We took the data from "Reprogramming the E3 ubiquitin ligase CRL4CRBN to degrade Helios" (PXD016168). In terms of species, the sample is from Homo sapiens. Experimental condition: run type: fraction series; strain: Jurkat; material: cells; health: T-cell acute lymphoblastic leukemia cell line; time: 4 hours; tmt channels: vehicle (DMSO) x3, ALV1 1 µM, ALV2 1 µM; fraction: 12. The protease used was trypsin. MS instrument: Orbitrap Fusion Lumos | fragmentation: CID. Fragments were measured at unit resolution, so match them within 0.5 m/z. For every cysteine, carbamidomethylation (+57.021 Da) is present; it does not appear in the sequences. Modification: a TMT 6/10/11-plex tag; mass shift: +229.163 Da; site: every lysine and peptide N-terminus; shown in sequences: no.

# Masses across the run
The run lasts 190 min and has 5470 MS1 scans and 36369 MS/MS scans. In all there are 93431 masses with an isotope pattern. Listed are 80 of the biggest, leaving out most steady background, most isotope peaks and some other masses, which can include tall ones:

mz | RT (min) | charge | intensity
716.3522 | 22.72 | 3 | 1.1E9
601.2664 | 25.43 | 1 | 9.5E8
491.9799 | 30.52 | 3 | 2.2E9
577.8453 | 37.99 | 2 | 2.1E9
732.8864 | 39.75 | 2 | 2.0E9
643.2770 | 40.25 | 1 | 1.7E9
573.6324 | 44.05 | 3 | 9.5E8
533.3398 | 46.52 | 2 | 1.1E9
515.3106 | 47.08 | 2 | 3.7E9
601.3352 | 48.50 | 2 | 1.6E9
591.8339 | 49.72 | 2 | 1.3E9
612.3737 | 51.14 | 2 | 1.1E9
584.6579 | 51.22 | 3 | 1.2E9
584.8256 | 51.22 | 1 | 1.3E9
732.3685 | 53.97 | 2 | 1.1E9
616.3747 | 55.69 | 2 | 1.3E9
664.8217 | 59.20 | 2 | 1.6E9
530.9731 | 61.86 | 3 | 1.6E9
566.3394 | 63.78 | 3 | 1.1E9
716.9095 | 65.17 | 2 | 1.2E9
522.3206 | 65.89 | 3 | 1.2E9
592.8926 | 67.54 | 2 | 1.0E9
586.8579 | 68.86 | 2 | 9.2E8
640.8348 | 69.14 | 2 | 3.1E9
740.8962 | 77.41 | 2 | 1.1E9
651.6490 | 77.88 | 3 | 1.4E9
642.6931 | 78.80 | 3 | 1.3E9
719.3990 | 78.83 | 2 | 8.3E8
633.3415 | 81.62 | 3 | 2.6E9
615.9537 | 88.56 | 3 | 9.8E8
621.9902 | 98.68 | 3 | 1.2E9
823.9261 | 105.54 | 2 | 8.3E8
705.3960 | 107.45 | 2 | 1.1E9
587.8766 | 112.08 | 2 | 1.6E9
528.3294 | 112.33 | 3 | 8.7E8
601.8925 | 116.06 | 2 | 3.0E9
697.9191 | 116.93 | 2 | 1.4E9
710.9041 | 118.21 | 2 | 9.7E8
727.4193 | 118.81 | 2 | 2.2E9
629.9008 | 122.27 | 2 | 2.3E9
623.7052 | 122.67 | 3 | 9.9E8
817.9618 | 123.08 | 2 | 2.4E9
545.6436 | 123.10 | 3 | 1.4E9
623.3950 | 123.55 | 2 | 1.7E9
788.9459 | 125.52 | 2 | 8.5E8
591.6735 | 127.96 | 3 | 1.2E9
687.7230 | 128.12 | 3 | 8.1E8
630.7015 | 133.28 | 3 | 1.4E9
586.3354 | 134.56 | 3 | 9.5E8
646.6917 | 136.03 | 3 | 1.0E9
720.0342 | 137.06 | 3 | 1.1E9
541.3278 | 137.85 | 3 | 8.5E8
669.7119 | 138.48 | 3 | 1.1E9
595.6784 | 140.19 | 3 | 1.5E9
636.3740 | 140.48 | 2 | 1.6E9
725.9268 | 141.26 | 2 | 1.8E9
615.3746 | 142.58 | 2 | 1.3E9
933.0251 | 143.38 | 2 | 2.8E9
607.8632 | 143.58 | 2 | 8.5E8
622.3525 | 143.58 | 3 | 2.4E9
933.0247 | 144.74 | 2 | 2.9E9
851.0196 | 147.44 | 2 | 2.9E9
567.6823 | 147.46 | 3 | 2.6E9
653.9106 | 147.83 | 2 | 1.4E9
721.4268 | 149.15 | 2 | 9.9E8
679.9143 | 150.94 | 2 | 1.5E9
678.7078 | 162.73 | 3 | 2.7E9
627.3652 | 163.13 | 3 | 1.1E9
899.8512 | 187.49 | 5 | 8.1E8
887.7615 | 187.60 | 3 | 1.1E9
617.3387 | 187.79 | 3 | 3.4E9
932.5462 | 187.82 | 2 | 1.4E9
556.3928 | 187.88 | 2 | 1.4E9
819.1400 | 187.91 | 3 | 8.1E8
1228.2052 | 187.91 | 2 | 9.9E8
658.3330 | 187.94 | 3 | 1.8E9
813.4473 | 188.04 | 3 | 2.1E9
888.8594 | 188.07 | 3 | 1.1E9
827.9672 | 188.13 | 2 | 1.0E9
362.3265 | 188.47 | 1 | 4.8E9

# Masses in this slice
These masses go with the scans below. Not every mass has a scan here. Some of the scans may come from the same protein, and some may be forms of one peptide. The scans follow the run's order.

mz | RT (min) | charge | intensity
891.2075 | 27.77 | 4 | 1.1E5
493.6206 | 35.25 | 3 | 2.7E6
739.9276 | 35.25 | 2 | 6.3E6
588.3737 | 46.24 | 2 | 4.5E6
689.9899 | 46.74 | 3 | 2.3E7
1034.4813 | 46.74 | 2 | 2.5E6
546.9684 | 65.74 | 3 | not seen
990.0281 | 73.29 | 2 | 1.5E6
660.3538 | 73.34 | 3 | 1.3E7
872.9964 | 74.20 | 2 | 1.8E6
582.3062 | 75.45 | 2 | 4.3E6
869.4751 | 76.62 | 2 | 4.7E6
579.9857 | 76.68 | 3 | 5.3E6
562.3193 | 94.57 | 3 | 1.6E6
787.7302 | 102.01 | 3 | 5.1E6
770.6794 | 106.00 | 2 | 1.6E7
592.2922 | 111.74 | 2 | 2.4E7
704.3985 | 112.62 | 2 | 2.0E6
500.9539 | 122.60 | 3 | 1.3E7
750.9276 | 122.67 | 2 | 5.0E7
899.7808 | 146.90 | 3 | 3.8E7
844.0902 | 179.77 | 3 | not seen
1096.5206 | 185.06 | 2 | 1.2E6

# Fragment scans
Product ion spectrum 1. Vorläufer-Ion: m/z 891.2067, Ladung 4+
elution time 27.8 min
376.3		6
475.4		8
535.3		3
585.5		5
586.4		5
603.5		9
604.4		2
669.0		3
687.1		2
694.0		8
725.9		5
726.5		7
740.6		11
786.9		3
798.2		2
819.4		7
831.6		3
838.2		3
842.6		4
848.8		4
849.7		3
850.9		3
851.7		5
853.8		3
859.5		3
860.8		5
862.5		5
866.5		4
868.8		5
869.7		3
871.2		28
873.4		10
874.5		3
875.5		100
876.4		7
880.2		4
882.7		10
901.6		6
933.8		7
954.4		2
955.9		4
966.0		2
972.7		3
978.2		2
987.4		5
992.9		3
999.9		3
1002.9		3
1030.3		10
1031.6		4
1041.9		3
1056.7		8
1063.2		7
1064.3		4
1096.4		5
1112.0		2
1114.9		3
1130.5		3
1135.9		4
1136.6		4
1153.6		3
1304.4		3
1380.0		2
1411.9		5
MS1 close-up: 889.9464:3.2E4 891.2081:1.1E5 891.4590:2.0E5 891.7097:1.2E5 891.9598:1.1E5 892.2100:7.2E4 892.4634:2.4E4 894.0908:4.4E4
Best candidate: QSEEQM[+15.9949]KN[+0.9840]SVQTPVENSTNSQHQVK 0.60; alternatively Q[+0.9840]SEEQM[+15.9949]KNSVQTPVENSTNSQHQVK 0.20; alternatively QSEEQ[+0.9840]M[+15.9949]KNSVQTPVENSTNSQHQVK 0.10
Protein: Probable ATP-dependent RNA helicase DDX20 (DDX20, Q9UHI6)
Identified fragments, taking the likeliest candidate: 376.3 (y1) | 475.4 (y2) | 585.5 (y3-H2O) | 603.5 (y3) | 604.4 (y3 isotope) | 740.6 (y4) | 831.6 (b5) | 882.7 (b11++) | 1030.3 (b23+++) | 1031.6 (b14++) | 1056.7 (y17++) | 1304.4 (b19++) | 1411.9 (b21++)

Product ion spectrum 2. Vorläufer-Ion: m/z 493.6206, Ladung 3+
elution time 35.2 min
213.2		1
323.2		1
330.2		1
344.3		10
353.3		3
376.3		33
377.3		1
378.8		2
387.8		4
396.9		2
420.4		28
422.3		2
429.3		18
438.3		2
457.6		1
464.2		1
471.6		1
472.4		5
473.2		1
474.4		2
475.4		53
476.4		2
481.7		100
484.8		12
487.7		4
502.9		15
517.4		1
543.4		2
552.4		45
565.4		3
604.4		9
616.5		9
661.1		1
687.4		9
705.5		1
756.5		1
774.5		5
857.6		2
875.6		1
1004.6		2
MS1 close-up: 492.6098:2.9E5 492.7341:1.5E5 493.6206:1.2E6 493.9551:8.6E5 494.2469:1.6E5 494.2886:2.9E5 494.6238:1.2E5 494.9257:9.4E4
Best candidate: ESAVASTEVK 0.99
Protein: Histone deacetylase 4 (HDAC4, P56524)
Identified fragments: 344.3 (b5++) | 353.3 (y4++) | 376.3 (y1) | 377.3 (y1 isotope) | 378.8 (b6-H2O++) | 396.9 (y5++) | 429.3 (b7-H2O++ or b2-NH3) | 438.3 (b7++) | 475.4 (y2) | 476.4 (y2 isotope) | 481.7 (y7++) | 487.7 (precursor-H2O+++) | 502.9 (b8++) | 517.4 (b3) | 552.4 (b9++) | 604.4 (y3) | 616.5 (b4) | 687.4 (b5) | 774.5 (b6) | 857.6 (b7-H2O) | 875.6 (b7) | 1004.6 (b8)

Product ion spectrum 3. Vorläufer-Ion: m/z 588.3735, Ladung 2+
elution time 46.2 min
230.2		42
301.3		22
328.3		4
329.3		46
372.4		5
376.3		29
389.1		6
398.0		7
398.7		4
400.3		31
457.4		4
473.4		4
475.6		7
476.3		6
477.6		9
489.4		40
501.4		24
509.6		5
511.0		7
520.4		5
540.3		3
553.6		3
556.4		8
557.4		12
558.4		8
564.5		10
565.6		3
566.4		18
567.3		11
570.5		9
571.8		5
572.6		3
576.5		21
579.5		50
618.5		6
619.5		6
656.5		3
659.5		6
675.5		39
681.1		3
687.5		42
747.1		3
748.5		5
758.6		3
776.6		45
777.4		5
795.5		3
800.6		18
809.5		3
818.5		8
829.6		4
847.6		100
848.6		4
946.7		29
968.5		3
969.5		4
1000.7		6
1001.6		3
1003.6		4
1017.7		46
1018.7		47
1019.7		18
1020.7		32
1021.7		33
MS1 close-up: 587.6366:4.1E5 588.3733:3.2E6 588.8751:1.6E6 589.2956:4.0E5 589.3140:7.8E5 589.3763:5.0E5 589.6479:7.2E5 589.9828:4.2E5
Best candidate: VATGELK 0.99
Protein: Histone deacetylase 4 (HDAC4, P56524)
Identified fragments: 301.3 (a1) | 329.3 (b1) | 372.4 (a2) | 376.3 (y1) | 400.3 (b2) | 473.4 (a3) | 489.4 (y2) | 501.4 (b3) | 540.3 (b4-H2O) | 579.5 (precursor-H2O++) | 618.5 (y3) | 659.5 (a5) | 675.5 (y4) | 687.5 (b5) | 758.6 (y5-H2O) | 776.6 (y5) | 777.4 (y5 isotope) | 800.6 (b6) | 829.6 (y6-H2O) | 847.6 (y6) | 848.6 (y6 isotope)

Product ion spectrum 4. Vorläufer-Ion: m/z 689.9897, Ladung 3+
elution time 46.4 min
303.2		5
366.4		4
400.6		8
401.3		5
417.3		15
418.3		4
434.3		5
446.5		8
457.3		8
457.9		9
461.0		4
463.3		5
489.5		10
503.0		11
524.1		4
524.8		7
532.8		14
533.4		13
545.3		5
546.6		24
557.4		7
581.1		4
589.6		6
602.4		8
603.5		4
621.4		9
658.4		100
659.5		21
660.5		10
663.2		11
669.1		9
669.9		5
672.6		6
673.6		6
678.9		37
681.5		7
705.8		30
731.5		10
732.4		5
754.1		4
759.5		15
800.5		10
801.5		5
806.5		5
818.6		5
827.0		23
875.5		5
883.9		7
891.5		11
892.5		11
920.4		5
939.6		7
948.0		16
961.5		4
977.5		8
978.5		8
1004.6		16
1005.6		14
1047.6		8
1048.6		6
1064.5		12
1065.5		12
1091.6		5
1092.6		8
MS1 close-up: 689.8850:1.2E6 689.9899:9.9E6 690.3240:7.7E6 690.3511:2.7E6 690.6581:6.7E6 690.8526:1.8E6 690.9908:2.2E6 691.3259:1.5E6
Best candidate: GFPAECISGNM[+15.9949]NQNQR 0.99
Protein: Probable ATP-dependent RNA helicase DDX20 (DDX20, Q9UHI6)
Identified fragments: 303.2 (y2) | 417.3 (y3) | 418.3 (y3 isotope) | 434.3 (b2) | 489.5 (y8++) | 532.8 (y9++) | 545.3 (y4) | 546.6 (b8++) | 602.4 (b4) | 603.5 (b4 isotope) | 705.8 (b11++) | 731.5 (b5) | 732.4 (b5 isotope) | 806.5 (y6) | 891.5 (b6 or y15++) | 920.4 (y7) | 977.5 (y8) | 1004.6 (b7) | 1064.5 (y9) | 1091.6 (b8)

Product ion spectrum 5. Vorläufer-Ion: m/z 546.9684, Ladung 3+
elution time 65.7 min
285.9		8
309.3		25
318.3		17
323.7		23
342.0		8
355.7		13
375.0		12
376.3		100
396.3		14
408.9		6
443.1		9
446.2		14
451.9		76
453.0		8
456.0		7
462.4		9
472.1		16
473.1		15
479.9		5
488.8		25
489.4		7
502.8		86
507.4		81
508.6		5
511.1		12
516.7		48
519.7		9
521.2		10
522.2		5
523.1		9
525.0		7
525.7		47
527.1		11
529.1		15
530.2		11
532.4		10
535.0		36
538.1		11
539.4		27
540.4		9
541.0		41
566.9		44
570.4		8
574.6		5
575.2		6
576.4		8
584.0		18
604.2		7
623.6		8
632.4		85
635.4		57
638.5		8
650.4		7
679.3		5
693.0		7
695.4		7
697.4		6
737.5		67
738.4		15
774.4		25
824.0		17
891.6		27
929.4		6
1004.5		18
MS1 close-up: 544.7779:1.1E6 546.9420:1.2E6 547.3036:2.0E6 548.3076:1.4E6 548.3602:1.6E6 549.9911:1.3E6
Best candidate: YQESPGIQMK 0.99
Protein: Probable ATP-dependent RNA helicase DDX20 (DDX20, Q9UHI6)
Identified fragments: 318.3 (y3++) | 375.0 (y4++) | 376.3 (y1) | 408.9 (b5-H2O++) | 446.2 (b6++) | 451.9 (y6++) | 489.4 (y2-H2O) | 502.8 (b7++) | 507.4 (y2) | 508.6 (y2 isotope) | 541.0 (precursor-H2O+++) | 566.9 (b8++) | 623.6 (b9-H2O++ or y9++) | 632.4 (b9++ or b3-H2O) | 635.4 (y3) | 650.4 (b3) | 737.5 (b4) | 738.4 (b4 isotope) | 891.6 (b6) | 1004.5 (b7)

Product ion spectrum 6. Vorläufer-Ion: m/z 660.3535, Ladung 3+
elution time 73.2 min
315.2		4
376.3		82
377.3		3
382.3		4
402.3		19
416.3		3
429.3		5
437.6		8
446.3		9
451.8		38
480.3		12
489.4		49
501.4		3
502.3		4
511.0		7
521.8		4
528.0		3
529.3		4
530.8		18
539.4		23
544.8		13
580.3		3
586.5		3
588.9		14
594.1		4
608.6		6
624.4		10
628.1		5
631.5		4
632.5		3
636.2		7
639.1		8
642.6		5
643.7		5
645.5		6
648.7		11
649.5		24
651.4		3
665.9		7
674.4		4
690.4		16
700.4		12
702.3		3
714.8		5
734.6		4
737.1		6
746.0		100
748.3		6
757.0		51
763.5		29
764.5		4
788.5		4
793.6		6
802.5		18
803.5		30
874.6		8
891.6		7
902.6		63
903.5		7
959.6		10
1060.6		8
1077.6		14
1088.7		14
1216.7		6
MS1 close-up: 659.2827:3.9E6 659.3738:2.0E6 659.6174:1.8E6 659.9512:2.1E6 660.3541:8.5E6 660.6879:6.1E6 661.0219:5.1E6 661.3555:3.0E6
Best candidate: CATQLVGEQNCIK 0.99
Protein: E3 ubiquitin-protein ligase pellino homolog 2 (PELI2, Q9HAT8)
Identified fragments: 376.3 (y1) | 377.3 (y1 isotope) | 382.3 (y4++) | 402.3 (b5++) | 446.3 (y5++) | 451.8 (b6++) | 480.3 (b7++) | 489.4 (y2) | 511.0 (y6++) | 539.4 (y7++) | 544.8 (b8++) | 588.9 (y8++) | 631.5 (y3-H2O) | 645.5 (y9++) | 649.5 (y3) | 665.9 (b10++) | 690.4 (b4) | 700.4 (y10-H2O++) | 746.0 (b11++) | 763.5 (y4) | 764.5 (y4 isotope) | 793.6 (b12-H2O++) | 802.5 (b12++) | 803.5 (b5) | 874.6 (y5-NH3) | 891.6 (y5) | 902.6 (b6) | 903.5 (b6 isotope) | 959.6 (b7) | 1060.6 (y7-NH3 or a8) | 1077.6 (y7) | 1088.7 (b8) | 1216.7 (b9)

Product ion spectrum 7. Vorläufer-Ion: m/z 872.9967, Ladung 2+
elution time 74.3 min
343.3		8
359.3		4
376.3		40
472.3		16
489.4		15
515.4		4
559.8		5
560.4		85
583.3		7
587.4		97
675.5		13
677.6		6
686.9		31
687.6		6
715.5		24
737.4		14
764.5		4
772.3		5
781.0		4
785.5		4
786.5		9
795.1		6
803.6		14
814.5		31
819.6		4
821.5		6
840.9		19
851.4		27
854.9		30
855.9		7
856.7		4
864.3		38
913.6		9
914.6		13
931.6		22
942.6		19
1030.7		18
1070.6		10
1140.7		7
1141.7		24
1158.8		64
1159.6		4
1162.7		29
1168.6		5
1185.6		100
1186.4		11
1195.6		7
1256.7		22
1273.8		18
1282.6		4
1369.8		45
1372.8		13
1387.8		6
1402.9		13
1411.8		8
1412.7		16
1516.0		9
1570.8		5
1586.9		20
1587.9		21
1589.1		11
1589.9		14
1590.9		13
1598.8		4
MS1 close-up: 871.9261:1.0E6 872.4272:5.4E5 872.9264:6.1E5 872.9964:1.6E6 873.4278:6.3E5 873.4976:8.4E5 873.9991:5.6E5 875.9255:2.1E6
Best candidate: LEDQVQQDAIK 0.99
Protein: Centrosomal protein of 290 kDa (CEP290, O15078)
Identified fragments: 343.3 (b1) | 359.3 (y1-NH3) | 376.3 (y1) | 472.3 (b2) | 489.4 (y2) | 560.4 (y3) | 587.4 (b3) | 675.5 (y4) | 687.6 (a4) | 715.5 (b4) | 785.5 (y5-H2O) | 786.5 (y5-NH3 or a5) | 803.6 (y5) | 814.5 (b5) | 864.3 (precursor-H2O++) | 913.6 (y6-H2O) | 914.6 (y6-NH3 or a6) | 931.6 (y6) | 942.6 (b6) | 1030.7 (y7) | 1070.6 (b7) | 1140.7 (y8-H2O) | 1141.7 (y8-NH3) | 1158.8 (y8) | 1159.6 (y8 isotope) | 1168.6 (b8-NH3) | 1185.6 (b8) | 1256.7 (b9) | 1273.8 (y9) | 1369.8 (b10) | 1402.9 (y10)

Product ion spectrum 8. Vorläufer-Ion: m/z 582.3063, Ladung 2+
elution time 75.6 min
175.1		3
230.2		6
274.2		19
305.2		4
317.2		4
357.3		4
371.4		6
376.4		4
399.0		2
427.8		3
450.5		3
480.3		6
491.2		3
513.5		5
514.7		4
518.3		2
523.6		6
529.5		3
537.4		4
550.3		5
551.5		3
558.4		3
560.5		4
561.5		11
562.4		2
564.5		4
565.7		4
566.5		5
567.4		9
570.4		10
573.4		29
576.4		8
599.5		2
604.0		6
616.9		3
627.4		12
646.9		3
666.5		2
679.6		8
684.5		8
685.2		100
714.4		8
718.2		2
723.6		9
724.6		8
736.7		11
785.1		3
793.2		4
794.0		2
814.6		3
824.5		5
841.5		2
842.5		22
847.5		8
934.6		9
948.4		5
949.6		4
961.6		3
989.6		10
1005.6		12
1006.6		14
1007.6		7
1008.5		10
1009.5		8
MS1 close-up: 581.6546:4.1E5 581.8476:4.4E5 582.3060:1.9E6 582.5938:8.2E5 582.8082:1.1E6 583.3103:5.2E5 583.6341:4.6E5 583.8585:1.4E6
Best candidate: SYFSQFR 0.99
Protein: PX domain-containing protein kinase-like protein (PXK, Q7Z7A4) (or a close relative)
Identified fragments: 175.1 (y1) | 305.2 (y2-NH3) | 317.2 (b1) | 480.3 (b2) | 537.4 (y4) | 573.4 (precursor-H2O++) | 599.5 (a3) | 627.4 (b3) | 666.5 (y5-H2O) | 684.5 (y5) | 714.4 (b4) | 824.5 (b5-H2O) | 842.5 (b5) | 847.5 (y6) | 961.6 (a6) | 989.6 (b6)

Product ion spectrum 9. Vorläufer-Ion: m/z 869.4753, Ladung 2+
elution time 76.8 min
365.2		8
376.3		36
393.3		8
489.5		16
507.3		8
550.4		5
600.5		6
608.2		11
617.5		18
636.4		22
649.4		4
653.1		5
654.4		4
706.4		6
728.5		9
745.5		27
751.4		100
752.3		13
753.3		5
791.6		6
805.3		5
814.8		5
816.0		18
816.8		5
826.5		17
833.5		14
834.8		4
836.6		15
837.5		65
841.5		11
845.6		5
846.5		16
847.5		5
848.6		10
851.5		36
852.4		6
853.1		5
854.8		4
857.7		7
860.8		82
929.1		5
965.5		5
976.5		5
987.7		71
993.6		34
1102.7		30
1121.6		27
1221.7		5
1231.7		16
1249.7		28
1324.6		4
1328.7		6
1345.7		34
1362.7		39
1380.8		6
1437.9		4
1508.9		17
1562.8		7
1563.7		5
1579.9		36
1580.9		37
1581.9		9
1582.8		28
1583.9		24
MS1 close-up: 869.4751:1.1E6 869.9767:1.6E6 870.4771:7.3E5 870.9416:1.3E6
Best candidate: YNEDLEQQIK 0.99
Protein: Centrosomal protein of 290 kDa (CEP290, O15078)
Identified fragments: 365.2 (a1) | 376.3 (y1) | 393.3 (b1) | 489.5 (y2) | 507.3 (b2) | 600.5 (y3-NH3) | 617.5 (y3) | 636.4 (b3) | 728.5 (y4-NH3) | 745.5 (y4) | 751.4 (b4) | 752.3 (b4 isotope) | 836.6 (a5) | 846.5 (b5-H2O) | 857.7 (y5-NH3) | 860.8 (precursor-H2O++) | 965.5 (a6) | 976.5 (b6-NH3) | 987.7 (y6) | 993.6 (b6) | 1102.7 (y7) | 1121.6 (b7) | 1221.7 (a8) | 1231.7 (y8 or b8-H2O) | 1249.7 (b8) | 1328.7 (y9-NH3) | 1345.7 (y9) | 1362.7 (b9)

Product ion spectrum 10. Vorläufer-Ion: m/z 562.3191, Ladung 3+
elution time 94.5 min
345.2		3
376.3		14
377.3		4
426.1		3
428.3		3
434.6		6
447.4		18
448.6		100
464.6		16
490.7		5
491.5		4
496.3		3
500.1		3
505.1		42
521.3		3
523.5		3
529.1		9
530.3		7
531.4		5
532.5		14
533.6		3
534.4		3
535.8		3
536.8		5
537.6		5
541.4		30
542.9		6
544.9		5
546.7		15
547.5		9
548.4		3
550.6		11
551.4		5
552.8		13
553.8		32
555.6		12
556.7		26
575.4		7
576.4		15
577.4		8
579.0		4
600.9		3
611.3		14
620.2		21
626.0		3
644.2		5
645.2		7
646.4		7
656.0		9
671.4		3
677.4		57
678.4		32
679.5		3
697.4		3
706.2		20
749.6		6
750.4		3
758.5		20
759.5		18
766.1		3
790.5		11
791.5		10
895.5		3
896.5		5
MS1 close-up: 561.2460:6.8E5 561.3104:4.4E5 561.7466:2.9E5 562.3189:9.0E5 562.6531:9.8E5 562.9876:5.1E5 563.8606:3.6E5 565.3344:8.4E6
Best candidate: DNWIHITEAK 0.99
Protein: Guanine nucleotide exchange factor VAV2 (VAV2, P52735)
Identified fragments: 345.2 (b1) | 376.3 (y1) | 377.3 (y1 isotope) | 447.4 (y2) | 448.6 (b5++) | 464.6 (y6++) | 505.1 (b6++) | 555.6 (b7++) | 556.7 (precursor-H2O+++) | 576.4 (y3) | 577.4 (y3 isotope) | 620.2 (b8++) | 677.4 (y4) | 678.4 (y4 isotope) | 758.5 (b4) | 790.5 (y5) | 895.5 (b5)

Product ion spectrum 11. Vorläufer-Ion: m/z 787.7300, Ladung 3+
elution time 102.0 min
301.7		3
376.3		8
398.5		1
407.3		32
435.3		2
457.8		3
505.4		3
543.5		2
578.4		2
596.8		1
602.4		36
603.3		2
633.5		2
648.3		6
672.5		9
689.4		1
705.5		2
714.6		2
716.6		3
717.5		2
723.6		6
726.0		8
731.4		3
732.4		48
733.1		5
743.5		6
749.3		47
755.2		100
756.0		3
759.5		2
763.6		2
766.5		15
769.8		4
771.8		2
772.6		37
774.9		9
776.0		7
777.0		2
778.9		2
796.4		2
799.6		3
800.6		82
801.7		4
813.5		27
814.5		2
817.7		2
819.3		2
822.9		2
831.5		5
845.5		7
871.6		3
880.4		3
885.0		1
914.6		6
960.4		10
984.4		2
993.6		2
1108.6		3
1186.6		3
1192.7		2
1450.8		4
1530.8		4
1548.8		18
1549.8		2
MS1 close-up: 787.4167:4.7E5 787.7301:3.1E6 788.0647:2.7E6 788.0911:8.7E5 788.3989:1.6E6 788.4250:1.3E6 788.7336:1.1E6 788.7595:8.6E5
Best candidate: ISLEQPPNGS[+79.9663]DTPNPEK 0.95
Protein: Probable ATP-dependent RNA helicase DDX20 (DDX20, Q9UHI6)
Identified fragments: 301.7 (y3++) | 376.3 (y1) | 407.3 (y5++) | 457.8 (y6++) | 505.4 (y2) | 543.5 (b3) | 602.4 (y3) | 603.3 (y3 isotope) | 672.5 (b4) | 716.6 (y4) | 726.0 (b12-H3PO4++) | 732.4 (y12-H3PO4++ or y11++) | 755.2 (precursor-H3PO4+++) | 772.6 (y12-H2O++ or a5) | 774.9 (b12++) | 800.6 (b5) | 801.7 (b5 isotope) | 813.5 (y5) | 814.5 (y5 isotope) | 831.5 (b14-H3PO4++) | 845.5 (y13++) | 871.6 (b14-H2O++) | 914.6 (y6) | 1108.6 (b8) | 1450.8 (b12-H3PO4) | 1530.8 (b12-H2O) | 1548.8 (b12) | 1549.8 (b12 isotope)

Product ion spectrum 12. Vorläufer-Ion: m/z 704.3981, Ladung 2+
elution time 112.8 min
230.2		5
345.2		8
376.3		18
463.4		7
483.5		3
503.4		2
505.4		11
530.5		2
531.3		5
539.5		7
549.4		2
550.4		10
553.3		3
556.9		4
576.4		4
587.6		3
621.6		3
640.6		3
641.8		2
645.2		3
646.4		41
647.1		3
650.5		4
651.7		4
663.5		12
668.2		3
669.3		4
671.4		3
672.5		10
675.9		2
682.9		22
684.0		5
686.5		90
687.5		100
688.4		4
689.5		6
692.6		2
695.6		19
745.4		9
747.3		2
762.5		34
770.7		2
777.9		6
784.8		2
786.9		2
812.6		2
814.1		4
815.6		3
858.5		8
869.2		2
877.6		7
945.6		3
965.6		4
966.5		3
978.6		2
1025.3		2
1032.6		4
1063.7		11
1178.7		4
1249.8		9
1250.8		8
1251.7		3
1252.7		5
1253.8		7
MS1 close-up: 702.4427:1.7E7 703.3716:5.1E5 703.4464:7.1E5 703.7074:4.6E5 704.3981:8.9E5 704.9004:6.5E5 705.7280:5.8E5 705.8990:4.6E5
Best candidate: DWDVLSSK 0.99
Protein: Zinc finger protein 518B (ZNF518B, Q9C0D4)
Identified fragments: 345.2 (b1) | 376.3 (y1) | 463.4 (y2) | 503.4 (a2) | 531.3 (b2) | 550.4 (y3) | 646.4 (b3) | 663.5 (y4) | 695.6 (precursor-H2O++) | 745.4 (b4) | 762.5 (y5) | 858.5 (b5) | 877.6 (y6) | 945.6 (b6) | 1032.6 (b7) | 1063.7 (y7)

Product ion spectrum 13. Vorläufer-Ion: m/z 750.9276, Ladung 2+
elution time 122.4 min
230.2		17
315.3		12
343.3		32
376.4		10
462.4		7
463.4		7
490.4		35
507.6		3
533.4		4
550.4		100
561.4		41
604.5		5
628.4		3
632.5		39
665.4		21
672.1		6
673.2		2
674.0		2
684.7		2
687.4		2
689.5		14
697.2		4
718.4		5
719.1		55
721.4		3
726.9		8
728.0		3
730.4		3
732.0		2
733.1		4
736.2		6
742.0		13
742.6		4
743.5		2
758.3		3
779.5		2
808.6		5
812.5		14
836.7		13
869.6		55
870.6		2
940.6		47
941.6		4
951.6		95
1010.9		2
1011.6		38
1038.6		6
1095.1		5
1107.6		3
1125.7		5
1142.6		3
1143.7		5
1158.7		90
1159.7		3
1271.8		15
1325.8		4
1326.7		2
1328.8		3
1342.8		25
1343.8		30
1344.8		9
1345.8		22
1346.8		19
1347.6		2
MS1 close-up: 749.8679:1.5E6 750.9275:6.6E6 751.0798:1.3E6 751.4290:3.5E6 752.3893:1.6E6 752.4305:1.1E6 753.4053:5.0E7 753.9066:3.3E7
Best candidate: IFAAGFDSSK 0.99
Protein: E3 ubiquitin-protein ligase pellino homolog 2 (PELI2, Q9HAT8)
Identified fragments: 315.3 (a1) | 343.3 (b1) | 376.4 (y1) | 462.4 (a2) | 463.4 (y2) | 490.4 (b2) | 550.4 (y3) | 561.4 (b3) | 604.5 (a4) | 632.5 (b4) | 665.4 (y4) | 689.5 (b5) | 742.0 (precursor-H2O++) | 808.6 (a6) | 812.5 (y5) | 836.7 (b6) | 869.6 (y6) | 870.6 (y6 isotope) | 940.6 (y7) | 941.6 (y7 isotope) | 951.6 (b7) | 1011.6 (y8) | 1038.6 (b8) | 1107.6 (b9-H2O) | 1125.7 (b9) | 1158.7 (y9) | 1159.7 (y9 isotope)

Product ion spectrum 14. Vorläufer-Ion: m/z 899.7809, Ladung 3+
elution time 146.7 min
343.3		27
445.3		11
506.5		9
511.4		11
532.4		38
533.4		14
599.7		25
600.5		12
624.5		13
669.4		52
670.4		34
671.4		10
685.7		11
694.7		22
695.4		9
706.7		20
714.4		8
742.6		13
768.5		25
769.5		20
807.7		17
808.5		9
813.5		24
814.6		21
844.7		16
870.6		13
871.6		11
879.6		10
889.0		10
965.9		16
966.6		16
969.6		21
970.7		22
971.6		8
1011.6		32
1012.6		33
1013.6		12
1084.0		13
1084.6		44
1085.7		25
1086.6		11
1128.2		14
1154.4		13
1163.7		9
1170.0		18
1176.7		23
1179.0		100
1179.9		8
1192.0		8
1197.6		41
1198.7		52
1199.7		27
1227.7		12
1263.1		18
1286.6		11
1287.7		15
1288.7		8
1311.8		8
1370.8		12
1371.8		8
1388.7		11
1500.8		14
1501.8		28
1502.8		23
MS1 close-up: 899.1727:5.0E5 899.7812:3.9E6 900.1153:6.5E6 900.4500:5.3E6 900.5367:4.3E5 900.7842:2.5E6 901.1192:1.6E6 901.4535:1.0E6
Best candidate: LPCGGVGVDSDTIWNEVHSAGAAR 0.99
Protein: Histone deacetylase 4 (HDAC4, P56524)
Identified fragments: 343.3 (b1) | 445.3 (y5) | 506.5 (y10++) | 532.4 (y6) | 533.4 (y6 isotope) | 669.4 (y7) | 706.7 (y13++) | 714.4 (b5) | 768.5 (y8) | 807.7 (y15++) | 813.5 (b6) | 870.6 (b7) | 879.6 (y9-H2O) | 965.9 (b16++) | 969.6 (b8) | 1011.6 (y10) | 1084.6 (b9) | 1085.7 (b9 isotope) | 1197.6 (y11) | 1286.6 (b11) | 1500.8 (b13)

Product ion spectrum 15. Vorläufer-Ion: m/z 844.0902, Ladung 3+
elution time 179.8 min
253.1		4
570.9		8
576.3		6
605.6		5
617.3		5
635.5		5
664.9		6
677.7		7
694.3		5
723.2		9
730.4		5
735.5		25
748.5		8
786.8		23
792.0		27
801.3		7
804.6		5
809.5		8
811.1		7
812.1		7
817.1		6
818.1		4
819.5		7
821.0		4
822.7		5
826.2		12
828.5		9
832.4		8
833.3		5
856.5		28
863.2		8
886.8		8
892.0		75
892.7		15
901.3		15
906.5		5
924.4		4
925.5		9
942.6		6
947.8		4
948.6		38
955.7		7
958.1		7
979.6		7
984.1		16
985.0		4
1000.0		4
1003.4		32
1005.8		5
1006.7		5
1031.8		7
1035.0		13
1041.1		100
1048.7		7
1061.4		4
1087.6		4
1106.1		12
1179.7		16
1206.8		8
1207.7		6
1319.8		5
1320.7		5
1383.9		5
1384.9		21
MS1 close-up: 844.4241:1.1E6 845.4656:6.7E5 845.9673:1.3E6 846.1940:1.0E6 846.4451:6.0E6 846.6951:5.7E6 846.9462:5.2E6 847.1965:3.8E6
Best candidate: unidentified

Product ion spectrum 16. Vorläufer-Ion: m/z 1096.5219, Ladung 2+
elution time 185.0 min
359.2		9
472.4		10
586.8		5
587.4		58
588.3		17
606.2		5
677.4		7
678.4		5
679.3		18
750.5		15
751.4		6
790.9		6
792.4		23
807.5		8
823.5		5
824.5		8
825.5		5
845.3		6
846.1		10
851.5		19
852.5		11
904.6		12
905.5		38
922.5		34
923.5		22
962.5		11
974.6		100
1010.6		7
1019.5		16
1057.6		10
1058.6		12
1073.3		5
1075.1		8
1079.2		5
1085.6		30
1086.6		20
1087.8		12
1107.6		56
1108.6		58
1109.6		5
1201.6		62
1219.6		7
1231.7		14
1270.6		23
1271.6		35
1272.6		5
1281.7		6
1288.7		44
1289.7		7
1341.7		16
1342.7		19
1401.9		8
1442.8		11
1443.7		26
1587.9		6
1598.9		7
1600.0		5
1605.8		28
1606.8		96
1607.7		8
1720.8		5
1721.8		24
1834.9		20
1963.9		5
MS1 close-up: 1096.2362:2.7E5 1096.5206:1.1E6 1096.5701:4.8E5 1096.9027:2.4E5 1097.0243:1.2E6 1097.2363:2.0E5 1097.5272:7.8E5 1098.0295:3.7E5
Best candidate: EIDYTAYPWFAGNMER 0.99
Protein: Guanine nucleotide exchange factor VAV2 (VAV2, P52735)
Identified fragments: 359.2 (b1) | 472.4 (b2) | 587.4 (b3) | 606.2 (y5) | 677.4 (y6) | 750.5 (b4) | 751.4 (b4 isotope) | 807.5 (y7-NH3) | 823.5 (a5) | 824.5 (y7) | 825.5 (y7 isotope) | 851.5 (b5) | 852.5 (b5 isotope) | 904.6 (b6-H2O) | 922.5 (b6) | 923.5 (b6 isotope) | 1010.6 (y8) | 1057.6 (a7) | 1085.6 (b7) | 1086.6 (b7 isotope) | 1107.6 (y9) | 1270.6 (y10) | 1341.7 (y11) | 1442.8 (y12) | 1587.9 (y13-H2O) | 1605.8 (y13) | 1720.8 (y14)

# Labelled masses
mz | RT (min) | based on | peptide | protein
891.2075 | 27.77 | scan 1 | QSEEQM[+15.9949]KN[+0.9840]SVQTPVENSTNSQHQVK (site uncertain) | DDX20
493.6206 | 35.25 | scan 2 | ESAVASTEVK | HDAC4
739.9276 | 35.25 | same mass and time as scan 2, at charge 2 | ESAVASTEVK | HDAC4
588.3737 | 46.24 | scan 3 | VATGELK | HDAC4
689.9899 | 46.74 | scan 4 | GFPAECISGNM[+15.9949]NQNQR | DDX20
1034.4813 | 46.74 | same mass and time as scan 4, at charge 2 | GFPAECISGNM[+15.9949]NQNQR | DDX20
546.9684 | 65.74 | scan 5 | YQESPGIQMK | DDX20
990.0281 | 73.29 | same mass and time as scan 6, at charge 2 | CATQLVGEQNCIK | PELI2
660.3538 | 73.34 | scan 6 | CATQLVGEQNCIK | PELI2
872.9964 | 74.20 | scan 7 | LEDQVQQDAIK | CEP290
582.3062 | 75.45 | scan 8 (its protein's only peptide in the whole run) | SYFSQFR | PXK (or a close relative) (rests on one peptide)
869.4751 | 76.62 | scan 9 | YNEDLEQQIK | CEP290
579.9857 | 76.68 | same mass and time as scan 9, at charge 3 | YNEDLEQQIK | CEP290
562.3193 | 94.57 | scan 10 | DNWIHITEAK | VAV2
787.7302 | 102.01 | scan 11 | ISLEQPPNGS[+79.9663]DTPNPEK | DDX20
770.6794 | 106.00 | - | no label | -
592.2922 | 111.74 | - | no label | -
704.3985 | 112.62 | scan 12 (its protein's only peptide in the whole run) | DWDVLSSK | ZNF518B (rests on one peptide)
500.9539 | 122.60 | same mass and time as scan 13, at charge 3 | IFAAGFDSSK | PELI2
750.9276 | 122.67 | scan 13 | IFAAGFDSSK | PELI2
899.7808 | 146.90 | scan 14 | LPCGGVGVDSDTIWNEVHSAGAAR | HDAC4
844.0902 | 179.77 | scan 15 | no label | -
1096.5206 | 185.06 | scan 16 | EIDYTAYPWFAGNMER | VAV2

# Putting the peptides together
- Scans 1, 4, 5 and 11: 4 peptides of Probable ATP-dependent RNA helicase DDX20 (DDX20, Q9UHI6). These scans cover residues 333-348, 541-565 and 694-720 of its 824 residues.
- Scans 2, 3 and 14: 3 peptides of Histone deacetylase 4 (HDAC4, P56524). These scans cover residues 163-172, 749-772 and 785-791 of its 1084 residues.
- Scans 6 and 13: 2 peptides of E3 ubiquitin-protein ligase pellino homolog 2 (PELI2, Q9HAT8). These scans cover residues 155-164 and 400-412 of its 420 residues.
- Scans 7 and 9: 2 peptides of Centrosomal protein of 290 kDa (CEP290, O15078). These scans cover residues 847-857 and 2313-2322 of its 2479 residues.
- Scans 10 and 16: 2 peptides of Guanine nucleotide exchange factor VAV2 (VAV2, P52735). These scans cover residues 665-680 and 726-735 of its 878 residues.